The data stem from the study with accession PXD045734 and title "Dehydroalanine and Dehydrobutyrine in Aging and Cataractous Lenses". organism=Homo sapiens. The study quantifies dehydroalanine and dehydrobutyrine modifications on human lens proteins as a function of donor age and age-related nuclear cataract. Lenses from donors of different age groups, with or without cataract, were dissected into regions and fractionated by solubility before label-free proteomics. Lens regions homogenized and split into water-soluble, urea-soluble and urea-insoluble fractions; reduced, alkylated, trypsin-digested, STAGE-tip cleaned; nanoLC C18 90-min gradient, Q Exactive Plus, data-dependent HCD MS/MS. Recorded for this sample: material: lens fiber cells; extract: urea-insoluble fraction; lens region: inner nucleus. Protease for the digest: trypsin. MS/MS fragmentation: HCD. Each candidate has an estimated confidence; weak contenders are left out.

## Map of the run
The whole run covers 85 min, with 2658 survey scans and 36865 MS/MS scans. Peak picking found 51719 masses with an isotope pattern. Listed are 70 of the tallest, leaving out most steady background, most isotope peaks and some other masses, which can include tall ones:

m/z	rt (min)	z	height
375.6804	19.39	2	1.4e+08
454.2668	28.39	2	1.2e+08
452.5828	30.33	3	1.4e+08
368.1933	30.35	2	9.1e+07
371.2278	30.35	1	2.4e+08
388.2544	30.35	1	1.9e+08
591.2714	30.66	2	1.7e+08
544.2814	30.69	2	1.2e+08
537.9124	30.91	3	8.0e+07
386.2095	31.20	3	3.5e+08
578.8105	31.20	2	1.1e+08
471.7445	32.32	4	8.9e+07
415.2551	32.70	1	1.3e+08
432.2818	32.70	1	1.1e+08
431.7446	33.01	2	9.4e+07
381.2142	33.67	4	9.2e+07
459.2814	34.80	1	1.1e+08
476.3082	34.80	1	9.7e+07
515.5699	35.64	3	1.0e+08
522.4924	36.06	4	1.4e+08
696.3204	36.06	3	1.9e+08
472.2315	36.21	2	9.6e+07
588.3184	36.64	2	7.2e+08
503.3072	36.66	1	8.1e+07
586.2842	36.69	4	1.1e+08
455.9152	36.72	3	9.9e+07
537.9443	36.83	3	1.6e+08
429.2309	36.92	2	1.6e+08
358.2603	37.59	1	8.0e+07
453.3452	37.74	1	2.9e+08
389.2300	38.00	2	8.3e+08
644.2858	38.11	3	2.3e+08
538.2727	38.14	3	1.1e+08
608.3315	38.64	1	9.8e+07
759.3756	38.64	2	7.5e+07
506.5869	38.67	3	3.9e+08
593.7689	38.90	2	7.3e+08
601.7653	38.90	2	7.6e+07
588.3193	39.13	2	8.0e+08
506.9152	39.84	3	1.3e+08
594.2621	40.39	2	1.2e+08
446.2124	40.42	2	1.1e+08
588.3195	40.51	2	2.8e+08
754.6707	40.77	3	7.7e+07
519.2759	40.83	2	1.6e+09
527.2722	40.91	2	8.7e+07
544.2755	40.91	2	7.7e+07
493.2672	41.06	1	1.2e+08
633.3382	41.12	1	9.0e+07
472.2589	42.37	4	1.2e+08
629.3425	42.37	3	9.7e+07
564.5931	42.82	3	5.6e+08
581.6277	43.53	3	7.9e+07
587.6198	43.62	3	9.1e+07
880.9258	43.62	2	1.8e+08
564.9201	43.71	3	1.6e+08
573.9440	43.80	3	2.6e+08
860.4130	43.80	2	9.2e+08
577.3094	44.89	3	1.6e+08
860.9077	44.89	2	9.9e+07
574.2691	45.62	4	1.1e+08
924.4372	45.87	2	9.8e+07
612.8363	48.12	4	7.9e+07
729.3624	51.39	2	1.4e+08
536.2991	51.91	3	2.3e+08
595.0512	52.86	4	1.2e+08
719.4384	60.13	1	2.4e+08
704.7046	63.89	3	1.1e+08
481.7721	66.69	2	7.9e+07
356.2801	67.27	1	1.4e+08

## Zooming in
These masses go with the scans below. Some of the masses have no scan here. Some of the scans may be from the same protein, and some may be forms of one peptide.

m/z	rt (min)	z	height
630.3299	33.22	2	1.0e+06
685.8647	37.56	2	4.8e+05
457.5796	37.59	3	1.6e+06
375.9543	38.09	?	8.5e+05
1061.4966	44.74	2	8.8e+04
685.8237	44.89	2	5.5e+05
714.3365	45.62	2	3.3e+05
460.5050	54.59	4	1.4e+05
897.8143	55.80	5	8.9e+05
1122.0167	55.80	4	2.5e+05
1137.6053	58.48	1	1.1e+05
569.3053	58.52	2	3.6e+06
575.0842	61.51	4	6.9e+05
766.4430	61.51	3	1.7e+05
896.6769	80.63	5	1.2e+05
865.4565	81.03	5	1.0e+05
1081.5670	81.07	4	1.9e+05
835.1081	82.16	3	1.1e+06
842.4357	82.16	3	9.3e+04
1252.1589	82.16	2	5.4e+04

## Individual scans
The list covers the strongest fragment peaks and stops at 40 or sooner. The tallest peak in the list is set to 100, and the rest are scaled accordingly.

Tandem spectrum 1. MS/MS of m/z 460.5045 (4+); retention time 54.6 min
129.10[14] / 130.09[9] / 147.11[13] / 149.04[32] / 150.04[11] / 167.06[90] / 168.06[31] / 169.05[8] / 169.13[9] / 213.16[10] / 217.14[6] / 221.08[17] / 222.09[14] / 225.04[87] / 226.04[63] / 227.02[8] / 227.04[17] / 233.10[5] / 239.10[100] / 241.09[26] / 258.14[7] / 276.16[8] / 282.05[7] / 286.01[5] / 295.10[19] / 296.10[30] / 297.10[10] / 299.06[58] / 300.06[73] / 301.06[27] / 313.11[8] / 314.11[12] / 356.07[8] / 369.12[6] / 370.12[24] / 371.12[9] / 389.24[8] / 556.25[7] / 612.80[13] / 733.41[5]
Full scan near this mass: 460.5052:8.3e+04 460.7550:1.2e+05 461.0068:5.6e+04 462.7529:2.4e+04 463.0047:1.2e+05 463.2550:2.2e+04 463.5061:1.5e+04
Putative IDs:
1. LMELHRQ[Deamidated]WELLLEK (80%)
From: Spectrin alpha chain, non-erythrocytic 1 (SPTAN1, Q13813), if the peptide is right
Assigned peaks: y1 +K 147.11, y2 +E 276.16, y3 +L 389.24, y11^2 733.41, b9^2 612.80, y1-H2O 129.10, y1-NH3 130.09, y2-H2O 258.14, a2 217.14

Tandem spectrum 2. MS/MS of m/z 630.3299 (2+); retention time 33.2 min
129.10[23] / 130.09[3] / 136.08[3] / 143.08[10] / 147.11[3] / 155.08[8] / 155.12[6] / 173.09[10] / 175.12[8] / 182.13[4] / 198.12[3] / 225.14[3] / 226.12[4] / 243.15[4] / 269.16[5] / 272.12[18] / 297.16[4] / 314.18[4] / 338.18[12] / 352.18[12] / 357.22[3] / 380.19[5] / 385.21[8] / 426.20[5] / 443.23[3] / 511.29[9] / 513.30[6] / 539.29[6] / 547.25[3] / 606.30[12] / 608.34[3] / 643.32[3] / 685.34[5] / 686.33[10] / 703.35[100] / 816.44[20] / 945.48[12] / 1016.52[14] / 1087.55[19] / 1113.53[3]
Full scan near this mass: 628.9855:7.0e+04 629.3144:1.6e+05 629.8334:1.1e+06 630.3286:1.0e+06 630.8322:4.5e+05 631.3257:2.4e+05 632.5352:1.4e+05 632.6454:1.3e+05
Putative IDs:
1. EKQGLERENR isolated at M+1 (35%)
2. ATASGVM[Oxidation]SAPPVR (5%)
The fragments do not clearly separate these candidates.
From: Coiled-coil domain-containing protein 102B (CCDC102B, Q68D86), if the peptide is right
Assigned peaks under the best match: y1 +R 175.12, y5 703.35, y5^2 352.18, y6 +L 816.44, b4 443.23, y5-NH3 686.33, b4-NH3 426.20, b5-NH3 539.29

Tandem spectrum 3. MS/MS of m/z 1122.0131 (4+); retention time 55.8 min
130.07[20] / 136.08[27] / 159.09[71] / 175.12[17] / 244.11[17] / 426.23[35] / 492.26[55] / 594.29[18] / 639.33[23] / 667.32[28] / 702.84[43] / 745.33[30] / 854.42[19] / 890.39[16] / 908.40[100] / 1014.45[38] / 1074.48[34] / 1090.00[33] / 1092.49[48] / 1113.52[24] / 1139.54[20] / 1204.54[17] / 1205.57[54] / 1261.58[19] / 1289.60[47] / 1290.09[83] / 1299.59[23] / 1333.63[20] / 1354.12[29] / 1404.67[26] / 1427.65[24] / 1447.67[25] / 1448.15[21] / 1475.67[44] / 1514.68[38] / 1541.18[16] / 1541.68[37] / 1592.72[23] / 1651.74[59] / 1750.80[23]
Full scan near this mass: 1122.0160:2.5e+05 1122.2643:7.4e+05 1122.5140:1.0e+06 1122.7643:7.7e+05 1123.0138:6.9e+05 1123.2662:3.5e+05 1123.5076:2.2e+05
Putative IDs:
1. KGELSDDYPSLQAMGWEGNEVGSFHVHSGAWVC[Carbamidomethyl]SQFPGYR (99%)
From: Beta-crystallin A4 (CRYBA4, P53673)
Assigned peaks: y1 +R 175.12, y4 +PGY 492.26, y5 +F 639.33, y7 +SQ 854.42, y8 +C[Carbamidomethyl] 1014.45, y9 +V 1113.52, y10 +W 1299.59, y12 +GA 1427.65, y13 +S 1514.68, y14 +H 1651.74, y15 +V 1750.80, y19^2 1090.00, y20^2 +V 1139.54, y23^2 +GNE 1289.60, y24^2 +E 1354.12, y26^2 +GW 1475.67, y27^2 +M 1541.18, b7 745.33, b8 +Y 908.40, b10 +PS 1092.49, b11 +L 1205.57, b12 +Q 1333.63, b12^2 667.32, b13 +A 1404.67, b13^2 702.84, b15 +MG 1592.72, b8-H2O 890.39, b10-H2O 1074.48, b11-H2O^2 594.29, internal GW 244.11, internal PSLQ 426.23, immonium Y 136.08, immonium W 159.09, y23^2 isotope 1290.09, y27^2 isotope 1541.68

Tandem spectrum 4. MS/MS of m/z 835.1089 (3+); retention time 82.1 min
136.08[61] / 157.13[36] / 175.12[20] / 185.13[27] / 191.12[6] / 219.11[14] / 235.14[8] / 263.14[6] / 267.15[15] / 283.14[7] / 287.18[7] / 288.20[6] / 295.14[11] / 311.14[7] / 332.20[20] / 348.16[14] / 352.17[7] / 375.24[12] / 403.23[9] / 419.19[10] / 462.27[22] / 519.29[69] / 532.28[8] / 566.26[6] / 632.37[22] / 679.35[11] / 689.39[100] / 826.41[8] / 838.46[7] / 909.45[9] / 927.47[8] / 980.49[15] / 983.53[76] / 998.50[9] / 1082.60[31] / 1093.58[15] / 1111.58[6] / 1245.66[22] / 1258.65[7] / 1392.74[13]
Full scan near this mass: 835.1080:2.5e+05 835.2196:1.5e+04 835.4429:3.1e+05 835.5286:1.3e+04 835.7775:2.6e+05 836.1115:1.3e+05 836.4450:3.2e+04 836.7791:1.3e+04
Putative IDs:
1. AIFAEFFATLFYVFFGLGSSLR (99%)
From: Lens fiber major intrinsic protein (MIP, P30301)
Assigned peaks: y1 +R 175.12, y2 +L 288.20, y3 +S 375.24, y4 +S 462.27, y5 +G 519.29, y6 +L 632.37, y7 +G 689.39, y9 +FF 983.53, y10 +V 1082.60, y11 +Y 1245.66, y12 +F 1392.74, b2 +AI 185.13, b3 +F 332.20, b4 +A 403.23, b5 +E 532.28, b6 +F 679.35, b7 +F 826.41, b9 +AT 998.50, b10 +L 1111.58, b11 +F 1258.65, b9-H2O 980.49, b10-H2O 1093.58, a2 157.13, internal FA-CO 191.12, internal FA 219.11, internal YV-CO 235.14, internal YV 263.14, internal FF-CO 267.15, internal FY-CO 283.14, internal FF 295.14, internal FY 311.14, internal FAE 348.16, internal FFG 352.17, immonium Y 136.08

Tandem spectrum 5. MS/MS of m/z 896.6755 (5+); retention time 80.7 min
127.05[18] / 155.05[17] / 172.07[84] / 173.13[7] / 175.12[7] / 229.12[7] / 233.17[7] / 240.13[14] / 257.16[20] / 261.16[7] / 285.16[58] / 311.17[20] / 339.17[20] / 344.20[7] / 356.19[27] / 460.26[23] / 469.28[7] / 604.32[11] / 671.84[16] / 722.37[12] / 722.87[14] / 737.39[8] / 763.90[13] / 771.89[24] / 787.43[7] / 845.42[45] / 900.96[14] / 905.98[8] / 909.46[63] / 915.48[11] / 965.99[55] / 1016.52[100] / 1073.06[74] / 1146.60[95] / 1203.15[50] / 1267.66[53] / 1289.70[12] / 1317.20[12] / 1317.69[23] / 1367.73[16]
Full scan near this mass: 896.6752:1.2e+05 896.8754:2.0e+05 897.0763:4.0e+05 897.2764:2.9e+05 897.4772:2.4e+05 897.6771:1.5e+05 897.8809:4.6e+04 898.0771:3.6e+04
Putative IDs:
1. GNLALN[Deamidated]TLHPAVSVGQATTVEIFLTLQFVLC[Carbamidomethyl]IFATYDERR (75%)
2. GNLALNTLHPAVSVGQ[Deamidated]ATTVEIFLTLQFVLC[Carbamidomethyl]IFATYDERR (5%)
3. GNLALNTLHPAVSVGQATTVEIFLTLQFVLC[Carbamidomethyl]IFATYDERR isolated at M+1 (5%)
Either deamidation, or the instrument picked a heavier isotope.
From: Lens fiber major intrinsic protein (MIP, P30301)
Assigned peaks under the best match: y1 +R 175.12, y3 +ER 460.26, y11^2 722.37, y12^2 +V 771.89, y13^2 +F 845.42, y14^2 +Q 909.46, y15^2 +L 965.99, y16^2 +T 1016.52, y17^2 +L 1073.06, y18^2 +F 1146.60, y19^2 +I 1203.15, y20^2 +E 1267.66, y21^2 +V 1317.20, y22^2 +T 1367.73, b2 +GN 172.07, b3 +L 285.16, b4 +A 356.19, b5 +L 469.28, b13 1289.70, b16^2 +VGQ 787.43, b2-NH3 155.05, b4-NH3 339.17, b19-NH3^2 915.48, a3 257.16, internal LN[Deamidated] 229.12, internal IF-CO 233.17, internal IF 261.16, y11^2 isotope 722.87

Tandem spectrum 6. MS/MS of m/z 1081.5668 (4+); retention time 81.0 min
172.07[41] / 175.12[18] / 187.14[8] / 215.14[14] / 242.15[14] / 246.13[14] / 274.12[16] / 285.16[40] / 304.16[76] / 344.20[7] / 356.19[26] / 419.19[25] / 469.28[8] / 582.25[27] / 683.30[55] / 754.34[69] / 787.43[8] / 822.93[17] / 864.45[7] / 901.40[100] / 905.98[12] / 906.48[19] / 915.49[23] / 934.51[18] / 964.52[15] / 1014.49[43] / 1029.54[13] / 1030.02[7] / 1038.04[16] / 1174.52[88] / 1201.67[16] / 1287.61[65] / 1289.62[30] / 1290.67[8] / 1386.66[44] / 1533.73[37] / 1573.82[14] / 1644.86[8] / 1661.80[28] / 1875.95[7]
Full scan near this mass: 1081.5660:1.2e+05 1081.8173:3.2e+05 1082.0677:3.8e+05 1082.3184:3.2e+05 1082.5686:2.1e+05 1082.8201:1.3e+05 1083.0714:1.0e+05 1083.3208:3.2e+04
Putative IDs:
1. GNLALNTLHPAVSVGQ[Deamidated]ATTVEIFLTLQFVLC[Carbamidomethyl]IFATYDER (90%)
From: Lens fiber major intrinsic protein (MIP, P30301)
Assigned peaks: y1 +R 175.12, y2 +E 304.16, y3 +D 419.19, y4 +Y 582.25, y5 +T 683.30, y6 +A 754.34, y7 +F 901.40, y8 +I 1014.49, y9 +C[Carbamidomethyl] 1174.52, y10 +L 1287.61, y11 +V 1386.66, y12 +F 1533.73, y13 +Q 1661.80, y15 +TL 1875.95, b2 +GN 172.07, b3 +L 285.16, b4 +A 356.19, b5 +L 469.28, b9 934.51, b12 +PAV 1201.67, b16 1573.82, b16^2 787.43, b17 +A 1644.86, b17^2 822.93, b21^2 1038.04, b18-H2O^2 864.45, b19-NH3^2 915.49, b20-H2O^2 964.52, b21-NH3^2 1029.54, internal TL-CO 187.14, internal TL 215.14, internal LQ 242.15, internal LC[Carbamidomethyl]-CO 246.13, internal LC[Carbamidomethyl] 274.12

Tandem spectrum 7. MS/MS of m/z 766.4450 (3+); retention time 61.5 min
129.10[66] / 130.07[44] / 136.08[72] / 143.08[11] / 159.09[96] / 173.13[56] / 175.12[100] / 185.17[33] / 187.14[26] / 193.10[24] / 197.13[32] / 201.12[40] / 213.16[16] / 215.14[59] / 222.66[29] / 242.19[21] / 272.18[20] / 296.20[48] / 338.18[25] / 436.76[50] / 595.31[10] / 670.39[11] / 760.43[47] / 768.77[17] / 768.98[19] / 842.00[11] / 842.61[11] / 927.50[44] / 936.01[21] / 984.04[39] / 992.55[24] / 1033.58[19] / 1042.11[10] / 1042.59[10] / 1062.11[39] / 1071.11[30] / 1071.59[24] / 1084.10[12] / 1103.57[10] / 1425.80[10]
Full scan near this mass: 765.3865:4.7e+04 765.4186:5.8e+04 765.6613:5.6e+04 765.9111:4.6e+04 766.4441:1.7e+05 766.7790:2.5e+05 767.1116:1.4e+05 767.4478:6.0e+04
Putative IDs:
1. LTVLSEERAALLELWELRR (90%)
From: Spectrin alpha chain, non-erythrocytic 1 (SPTAN1, Q13813)
Assigned peaks: y1 +R 175.12, y3^2 +LR 222.66, y6^2 +LWE 436.76, y15^2 936.01, y16^2 +L 992.55, b2 +LT 215.14, b13 1425.80, b16^2 +LWE 927.50, b17^2 +L 984.04, b18^2 +R 1062.11, y17-NH3^2 1033.58, y18-NH3^2 1084.10, b2-H2O 197.13, b3-H2O 296.20, a2 187.14, precursor-H2O^3 760.43, internal AA 143.08, internal TV-CO 173.13, internal VL-CO 185.17, internal TV 201.12, internal VL 213.16, immonium W 159.09

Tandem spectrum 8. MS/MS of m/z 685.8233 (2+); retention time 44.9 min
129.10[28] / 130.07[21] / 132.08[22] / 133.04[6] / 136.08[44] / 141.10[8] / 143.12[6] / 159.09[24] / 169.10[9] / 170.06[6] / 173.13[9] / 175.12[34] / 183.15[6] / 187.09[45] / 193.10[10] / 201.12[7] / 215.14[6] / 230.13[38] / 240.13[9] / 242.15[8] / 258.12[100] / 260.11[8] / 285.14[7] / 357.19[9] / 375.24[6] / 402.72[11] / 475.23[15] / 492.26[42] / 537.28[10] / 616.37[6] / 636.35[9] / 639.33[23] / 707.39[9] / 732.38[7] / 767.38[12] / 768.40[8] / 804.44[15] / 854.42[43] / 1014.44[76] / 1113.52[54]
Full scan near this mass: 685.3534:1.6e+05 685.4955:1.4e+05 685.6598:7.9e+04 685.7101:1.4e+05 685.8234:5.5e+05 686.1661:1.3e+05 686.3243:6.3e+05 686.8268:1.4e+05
Compared with scan 3, the neutral mass is about 3114.39 Da lighter. The peaks in common include scan 3's y1, y4, y5, y7, y8 and y9.
Putative IDs:
1. AWVC[Carbamidomethyl]SQFPGYR (99%)
From: Beta-crystallin A4 (CRYBA4, P53673)
Assigned peaks: y1 +R 175.12, y4 +PGY 492.26, y5 +F 639.33, y6 +Q 767.38, y7 +S 854.42, y8 +C[Carbamidomethyl] 1014.44, y9 +V 1113.52, b2 +AW 258.12, b3 +V 357.19, y4-NH3 475.23, a2 230.13, internal VC[Carbamidomethyl] 260.11, immonium C(cam) 133.04, immonium Y 136.08, immonium W 159.09

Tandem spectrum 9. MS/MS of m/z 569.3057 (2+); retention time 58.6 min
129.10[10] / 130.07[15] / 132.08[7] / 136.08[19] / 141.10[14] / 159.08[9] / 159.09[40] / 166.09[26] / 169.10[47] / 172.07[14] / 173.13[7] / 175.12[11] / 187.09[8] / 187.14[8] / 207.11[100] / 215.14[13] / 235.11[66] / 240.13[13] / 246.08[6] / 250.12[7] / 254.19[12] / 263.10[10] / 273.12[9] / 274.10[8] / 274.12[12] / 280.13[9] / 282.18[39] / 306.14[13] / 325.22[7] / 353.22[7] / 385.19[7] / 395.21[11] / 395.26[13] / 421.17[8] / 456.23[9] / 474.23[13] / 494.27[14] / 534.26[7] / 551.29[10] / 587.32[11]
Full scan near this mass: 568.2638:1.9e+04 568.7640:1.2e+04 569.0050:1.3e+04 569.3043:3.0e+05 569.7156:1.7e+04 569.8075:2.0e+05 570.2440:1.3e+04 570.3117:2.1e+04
Putative IDs:
1. SFAPAILTGNF (99%)
From: Lens fiber major intrinsic protein (MIP, P30301)
Assigned peaks: y1 +F 166.09, y2 +N 280.13, y5 +LTG 551.29, b2 +SF 235.11, b3 +A 306.14, b5 +PA 474.23, b6 +I 587.32, y2-NH3 263.10, y4-NH3 421.17, y5-NH3 534.26, b4-H2O 385.19, b5-H2O 456.23, a2 207.11, internal AP-CO 141.10, internal TG 159.08, internal AP 169.10, internal GN 172.07, internal LT-CO 187.14, internal LT 215.14, internal APA 240.13, internal TGN 273.12, internal PAI 282.18, internal APAI 353.22, internal PAIL 395.26

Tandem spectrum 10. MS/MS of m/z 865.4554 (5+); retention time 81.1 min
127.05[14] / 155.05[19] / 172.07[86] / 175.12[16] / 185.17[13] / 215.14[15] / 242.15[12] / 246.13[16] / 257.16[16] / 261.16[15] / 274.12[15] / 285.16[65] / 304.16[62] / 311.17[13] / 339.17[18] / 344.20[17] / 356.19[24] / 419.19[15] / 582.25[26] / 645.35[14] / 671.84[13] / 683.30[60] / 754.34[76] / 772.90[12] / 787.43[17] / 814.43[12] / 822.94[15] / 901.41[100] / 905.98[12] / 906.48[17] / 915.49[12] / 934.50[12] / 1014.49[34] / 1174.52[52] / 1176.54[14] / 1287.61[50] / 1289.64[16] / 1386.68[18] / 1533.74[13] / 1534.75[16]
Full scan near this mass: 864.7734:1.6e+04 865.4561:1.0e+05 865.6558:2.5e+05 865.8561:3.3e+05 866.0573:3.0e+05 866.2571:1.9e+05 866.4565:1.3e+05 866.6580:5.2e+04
Putative IDs:
1. GNLALNTLHPAVSVGQ[Deamidated]ATTVEIFLTLQFVLC[Carbamidomethyl]IFATYDER (45%)
2. GNLALN[Deamidated]TLHPAVSVGQATTVEIFLTLQFVLC[Carbamidomethyl]IFATYDER (30%)
The fragments leave the site open.
From: Lens fiber major intrinsic protein (MIP, P30301), if the peptide is right
Assigned peaks under the best match: y1 +R 175.12, y2 +E 304.16, y3 +D 419.19, y4 +Y 582.25, y5 +T 683.30, y6 +A 754.34, y7 +F 901.41, y8 +I 1014.49, y9 +C[Carbamidomethyl] 1174.52, y10 +L 1287.61, y11 +V 1386.68, y12 +F 1533.74, b2 +GN 172.07, b3 +L 285.16, b4 +A 356.19, b9 934.50, b16^2 787.43, b17^2 +A 822.94, b2-NH3 155.05, b4-NH3 339.17, b17-NH3^2 814.43, a3 257.16, internal TL 215.14, internal LQ 242.15, internal LC[Carbamidomethyl]-CO 246.13, internal IF 261.16, internal LC[Carbamidomethyl] 274.12, y12 isotope 1534.75

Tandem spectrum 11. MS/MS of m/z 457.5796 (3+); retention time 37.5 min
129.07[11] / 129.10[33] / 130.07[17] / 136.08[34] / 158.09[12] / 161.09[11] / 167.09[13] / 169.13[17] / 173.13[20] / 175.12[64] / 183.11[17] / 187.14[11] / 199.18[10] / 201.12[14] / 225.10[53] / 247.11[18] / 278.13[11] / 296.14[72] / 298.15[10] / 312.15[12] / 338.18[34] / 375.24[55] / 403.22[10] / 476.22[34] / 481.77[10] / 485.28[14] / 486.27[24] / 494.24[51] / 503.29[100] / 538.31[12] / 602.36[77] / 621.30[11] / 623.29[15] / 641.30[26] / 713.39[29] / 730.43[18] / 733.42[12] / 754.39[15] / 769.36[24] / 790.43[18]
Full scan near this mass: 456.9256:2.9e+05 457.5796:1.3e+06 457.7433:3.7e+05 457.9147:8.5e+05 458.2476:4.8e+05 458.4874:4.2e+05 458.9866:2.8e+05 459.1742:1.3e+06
Putative IDs:
1. SHAPTFQVQSIR (99%)
From: Beta-crystallin A4 (CRYBA4, P53673)
Assigned peaks: y1 +R 175.12, y3 +SI 375.24, y4 +Q 503.29, y5 +V 602.36, y6 +Q 730.43, b2 +SH 225.10, b3 +A 296.14, b5 +PT 494.24, b6 +F 641.30, b7 +Q 769.36, y1-NH3 158.09, y4-H2O 485.28, y4-NH3 486.27, y6-NH3 713.39, b3-H2O 278.13, b5-H2O 476.22, b6-H2O 623.29, b6-H2O^2 312.15, internal SI-CO 173.13, internal SI-H2O 183.11, internal SI 201.12

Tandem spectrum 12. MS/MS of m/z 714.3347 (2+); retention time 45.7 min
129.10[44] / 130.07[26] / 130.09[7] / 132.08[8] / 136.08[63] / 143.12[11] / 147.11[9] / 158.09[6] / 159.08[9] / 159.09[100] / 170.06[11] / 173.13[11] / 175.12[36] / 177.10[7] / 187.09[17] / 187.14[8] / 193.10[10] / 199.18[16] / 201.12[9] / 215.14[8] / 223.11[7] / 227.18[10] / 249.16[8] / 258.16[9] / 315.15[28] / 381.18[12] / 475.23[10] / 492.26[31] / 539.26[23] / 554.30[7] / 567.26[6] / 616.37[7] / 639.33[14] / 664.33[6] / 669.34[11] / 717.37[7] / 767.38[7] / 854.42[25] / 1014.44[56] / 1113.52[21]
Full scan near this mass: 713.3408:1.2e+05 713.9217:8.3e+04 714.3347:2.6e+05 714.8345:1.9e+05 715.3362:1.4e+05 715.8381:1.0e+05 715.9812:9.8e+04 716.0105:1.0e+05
Relative to scan 8, the neutral mass is about 57.02 Da heavier. Shared peaks include that scan's y1, y4, y5, y6, y7, y8 and y9. Shifted by that mass: scan 8's b2 to 315.15 (b3 here).
Putative IDs:
1. GAWVC[Carbamidomethyl]SQFPGYR (99%)
From: Beta-crystallin A4 (CRYBA4, P53673)
Assigned peaks: y1 +R 175.12, y4 +PGY 492.26, y5 +F 639.33, y6 +Q 767.38, y7 +S 854.42, y8 +C[Carbamidomethyl] 1014.44, y9 +V 1113.52, b3 +GAW 315.15, y1-NH3 158.09, y4-NH3 475.23, immonium Y 136.08, immonium W 159.09

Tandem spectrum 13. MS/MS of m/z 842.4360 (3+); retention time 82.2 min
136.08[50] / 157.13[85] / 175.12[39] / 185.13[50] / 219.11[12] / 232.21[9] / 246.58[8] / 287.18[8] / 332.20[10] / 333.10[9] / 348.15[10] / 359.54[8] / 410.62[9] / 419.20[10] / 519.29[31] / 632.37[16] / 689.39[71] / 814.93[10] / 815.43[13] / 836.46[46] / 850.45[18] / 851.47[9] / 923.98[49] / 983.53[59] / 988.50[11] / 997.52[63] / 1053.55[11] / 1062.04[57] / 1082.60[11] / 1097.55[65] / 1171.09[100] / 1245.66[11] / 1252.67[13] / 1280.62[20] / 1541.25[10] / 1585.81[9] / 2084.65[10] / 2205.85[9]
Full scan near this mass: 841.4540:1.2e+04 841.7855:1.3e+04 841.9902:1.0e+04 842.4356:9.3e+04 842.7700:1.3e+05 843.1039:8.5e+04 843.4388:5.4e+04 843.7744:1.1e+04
Putative IDs: unknown

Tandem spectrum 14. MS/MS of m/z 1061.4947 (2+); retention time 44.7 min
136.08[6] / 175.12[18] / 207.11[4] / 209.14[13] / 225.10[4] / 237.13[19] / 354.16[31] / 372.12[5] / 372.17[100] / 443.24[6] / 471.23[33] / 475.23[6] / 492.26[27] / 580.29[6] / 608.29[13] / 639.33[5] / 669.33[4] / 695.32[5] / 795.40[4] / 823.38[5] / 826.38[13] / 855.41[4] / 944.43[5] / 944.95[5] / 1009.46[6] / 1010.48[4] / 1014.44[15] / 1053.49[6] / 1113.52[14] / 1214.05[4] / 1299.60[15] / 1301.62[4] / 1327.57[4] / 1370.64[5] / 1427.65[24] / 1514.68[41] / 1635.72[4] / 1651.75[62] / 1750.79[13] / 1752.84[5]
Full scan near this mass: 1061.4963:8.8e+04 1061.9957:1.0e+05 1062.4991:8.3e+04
Against scan 12, this peptide measures about 694.32 Da heavier. Recurring here: scan 12's y1, y4, y5, y8 and y9. Moved by the same mass: that scan's b3 to 1009.46 (b9 here).
Putative IDs:
1. SFHVHSGAWVC[Carbamidomethyl]SQFPGYR (99%)
From: Beta-crystallin A4 (CRYBA4, P53673)
Assigned peaks: y1 +R 175.12, y4 +PGY 492.26, y5 +F 639.33, y8 +C[Carbamidomethyl]SQ 1014.44, y9 +V 1113.52, y10 +W 1299.60, y11 +A 1370.64, y12 +G 1427.65, y13 +S 1514.68, y14 +H 1651.75, y14^2 826.38, y15 +V 1750.79, y16^2 +H 944.43, b3 +SFH 372.17, b4 +V 471.23, b5 +H 608.29, b6 +S 695.32, b8 +GA 823.38, b9 +W 1009.46, y4-NH3 475.23, b3-H2O 354.16, a2 207.11, a4 443.24, a5 580.29, internal HV-CO 209.14, internal HS 225.10, internal HV 237.13, immonium Y 136.08

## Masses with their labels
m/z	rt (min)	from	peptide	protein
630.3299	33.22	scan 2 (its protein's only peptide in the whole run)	EKQGLERENR isolated at M+1 (only a guess)	CCDC102B, if the peptide is right (rests on one peptide)
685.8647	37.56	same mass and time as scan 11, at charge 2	SHAPTFQVQSIR	CRYBA4
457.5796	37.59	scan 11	SHAPTFQVQSIR	CRYBA4
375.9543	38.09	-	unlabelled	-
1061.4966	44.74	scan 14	SFHVHSGAWVC[Carbamidomethyl]SQFPGYR	CRYBA4
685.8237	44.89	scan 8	AWVC[Carbamidomethyl]SQFPGYR	CRYBA4
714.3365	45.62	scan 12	GAWVC[Carbamidomethyl]SQFPGYR	CRYBA4
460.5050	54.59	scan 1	LMELHRQ[Deamidated]WELLLEK (uncertain)	SPTAN1, if the peptide is right
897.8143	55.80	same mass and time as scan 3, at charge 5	KGELSDDYPSLQAMGWEGNEVGSFHVHSGAWVC[Carbamidomethyl]SQFPGYR	CRYBA4
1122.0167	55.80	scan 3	KGELSDDYPSLQAMGWEGNEVGSFHVHSGAWVC[Carbamidomethyl]SQFPGYR	CRYBA4
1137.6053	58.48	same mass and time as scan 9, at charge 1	SFAPAILTGNF	MIP
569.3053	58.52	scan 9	SFAPAILTGNF	MIP
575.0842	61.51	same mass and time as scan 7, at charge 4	LTVLSEERAALLELWELRR	SPTAN1
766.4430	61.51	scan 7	LTVLSEERAALLELWELRR	SPTAN1
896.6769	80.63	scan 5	GNLALN[Deamidated]TLHPAVSVGQATTVEIFLTLQFVLC[Carbamidomethyl]IFATYDERR (uncertain)	MIP
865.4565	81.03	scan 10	GNLALNTLHPAVSVGQ[Deamidated]ATTVEIFLTLQFVLC[Carbamidomethyl]IFATYDER (only a guess)	MIP, if the peptide is right
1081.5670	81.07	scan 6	GNLALNTLHPAVSVGQ[Deamidated]ATTVEIFLTLQFVLC[Carbamidomethyl]IFATYDER	MIP
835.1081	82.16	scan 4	AIFAEFFATLFYVFFGLGSSLR	MIP
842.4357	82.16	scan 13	unlabelled	-
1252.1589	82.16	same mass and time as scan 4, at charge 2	AIFAEFFATLFYVFFGLGSSLR	MIP

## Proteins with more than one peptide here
- Scans 3, 8, 11, 12 and 14: 5 peptides of Beta-crystallin A4 (CRYBA4, P53673). These scans cover residues 119-158 and 181-192 of its 196 residues.
- Scans 4, 5, 6 and 9: 4 peptides of Lens fiber major intrinsic protein (MIP, P30301). These scans cover residues 12-33, 114-153 and 188-198 of its 263 residues. Scan 10 may belong here too.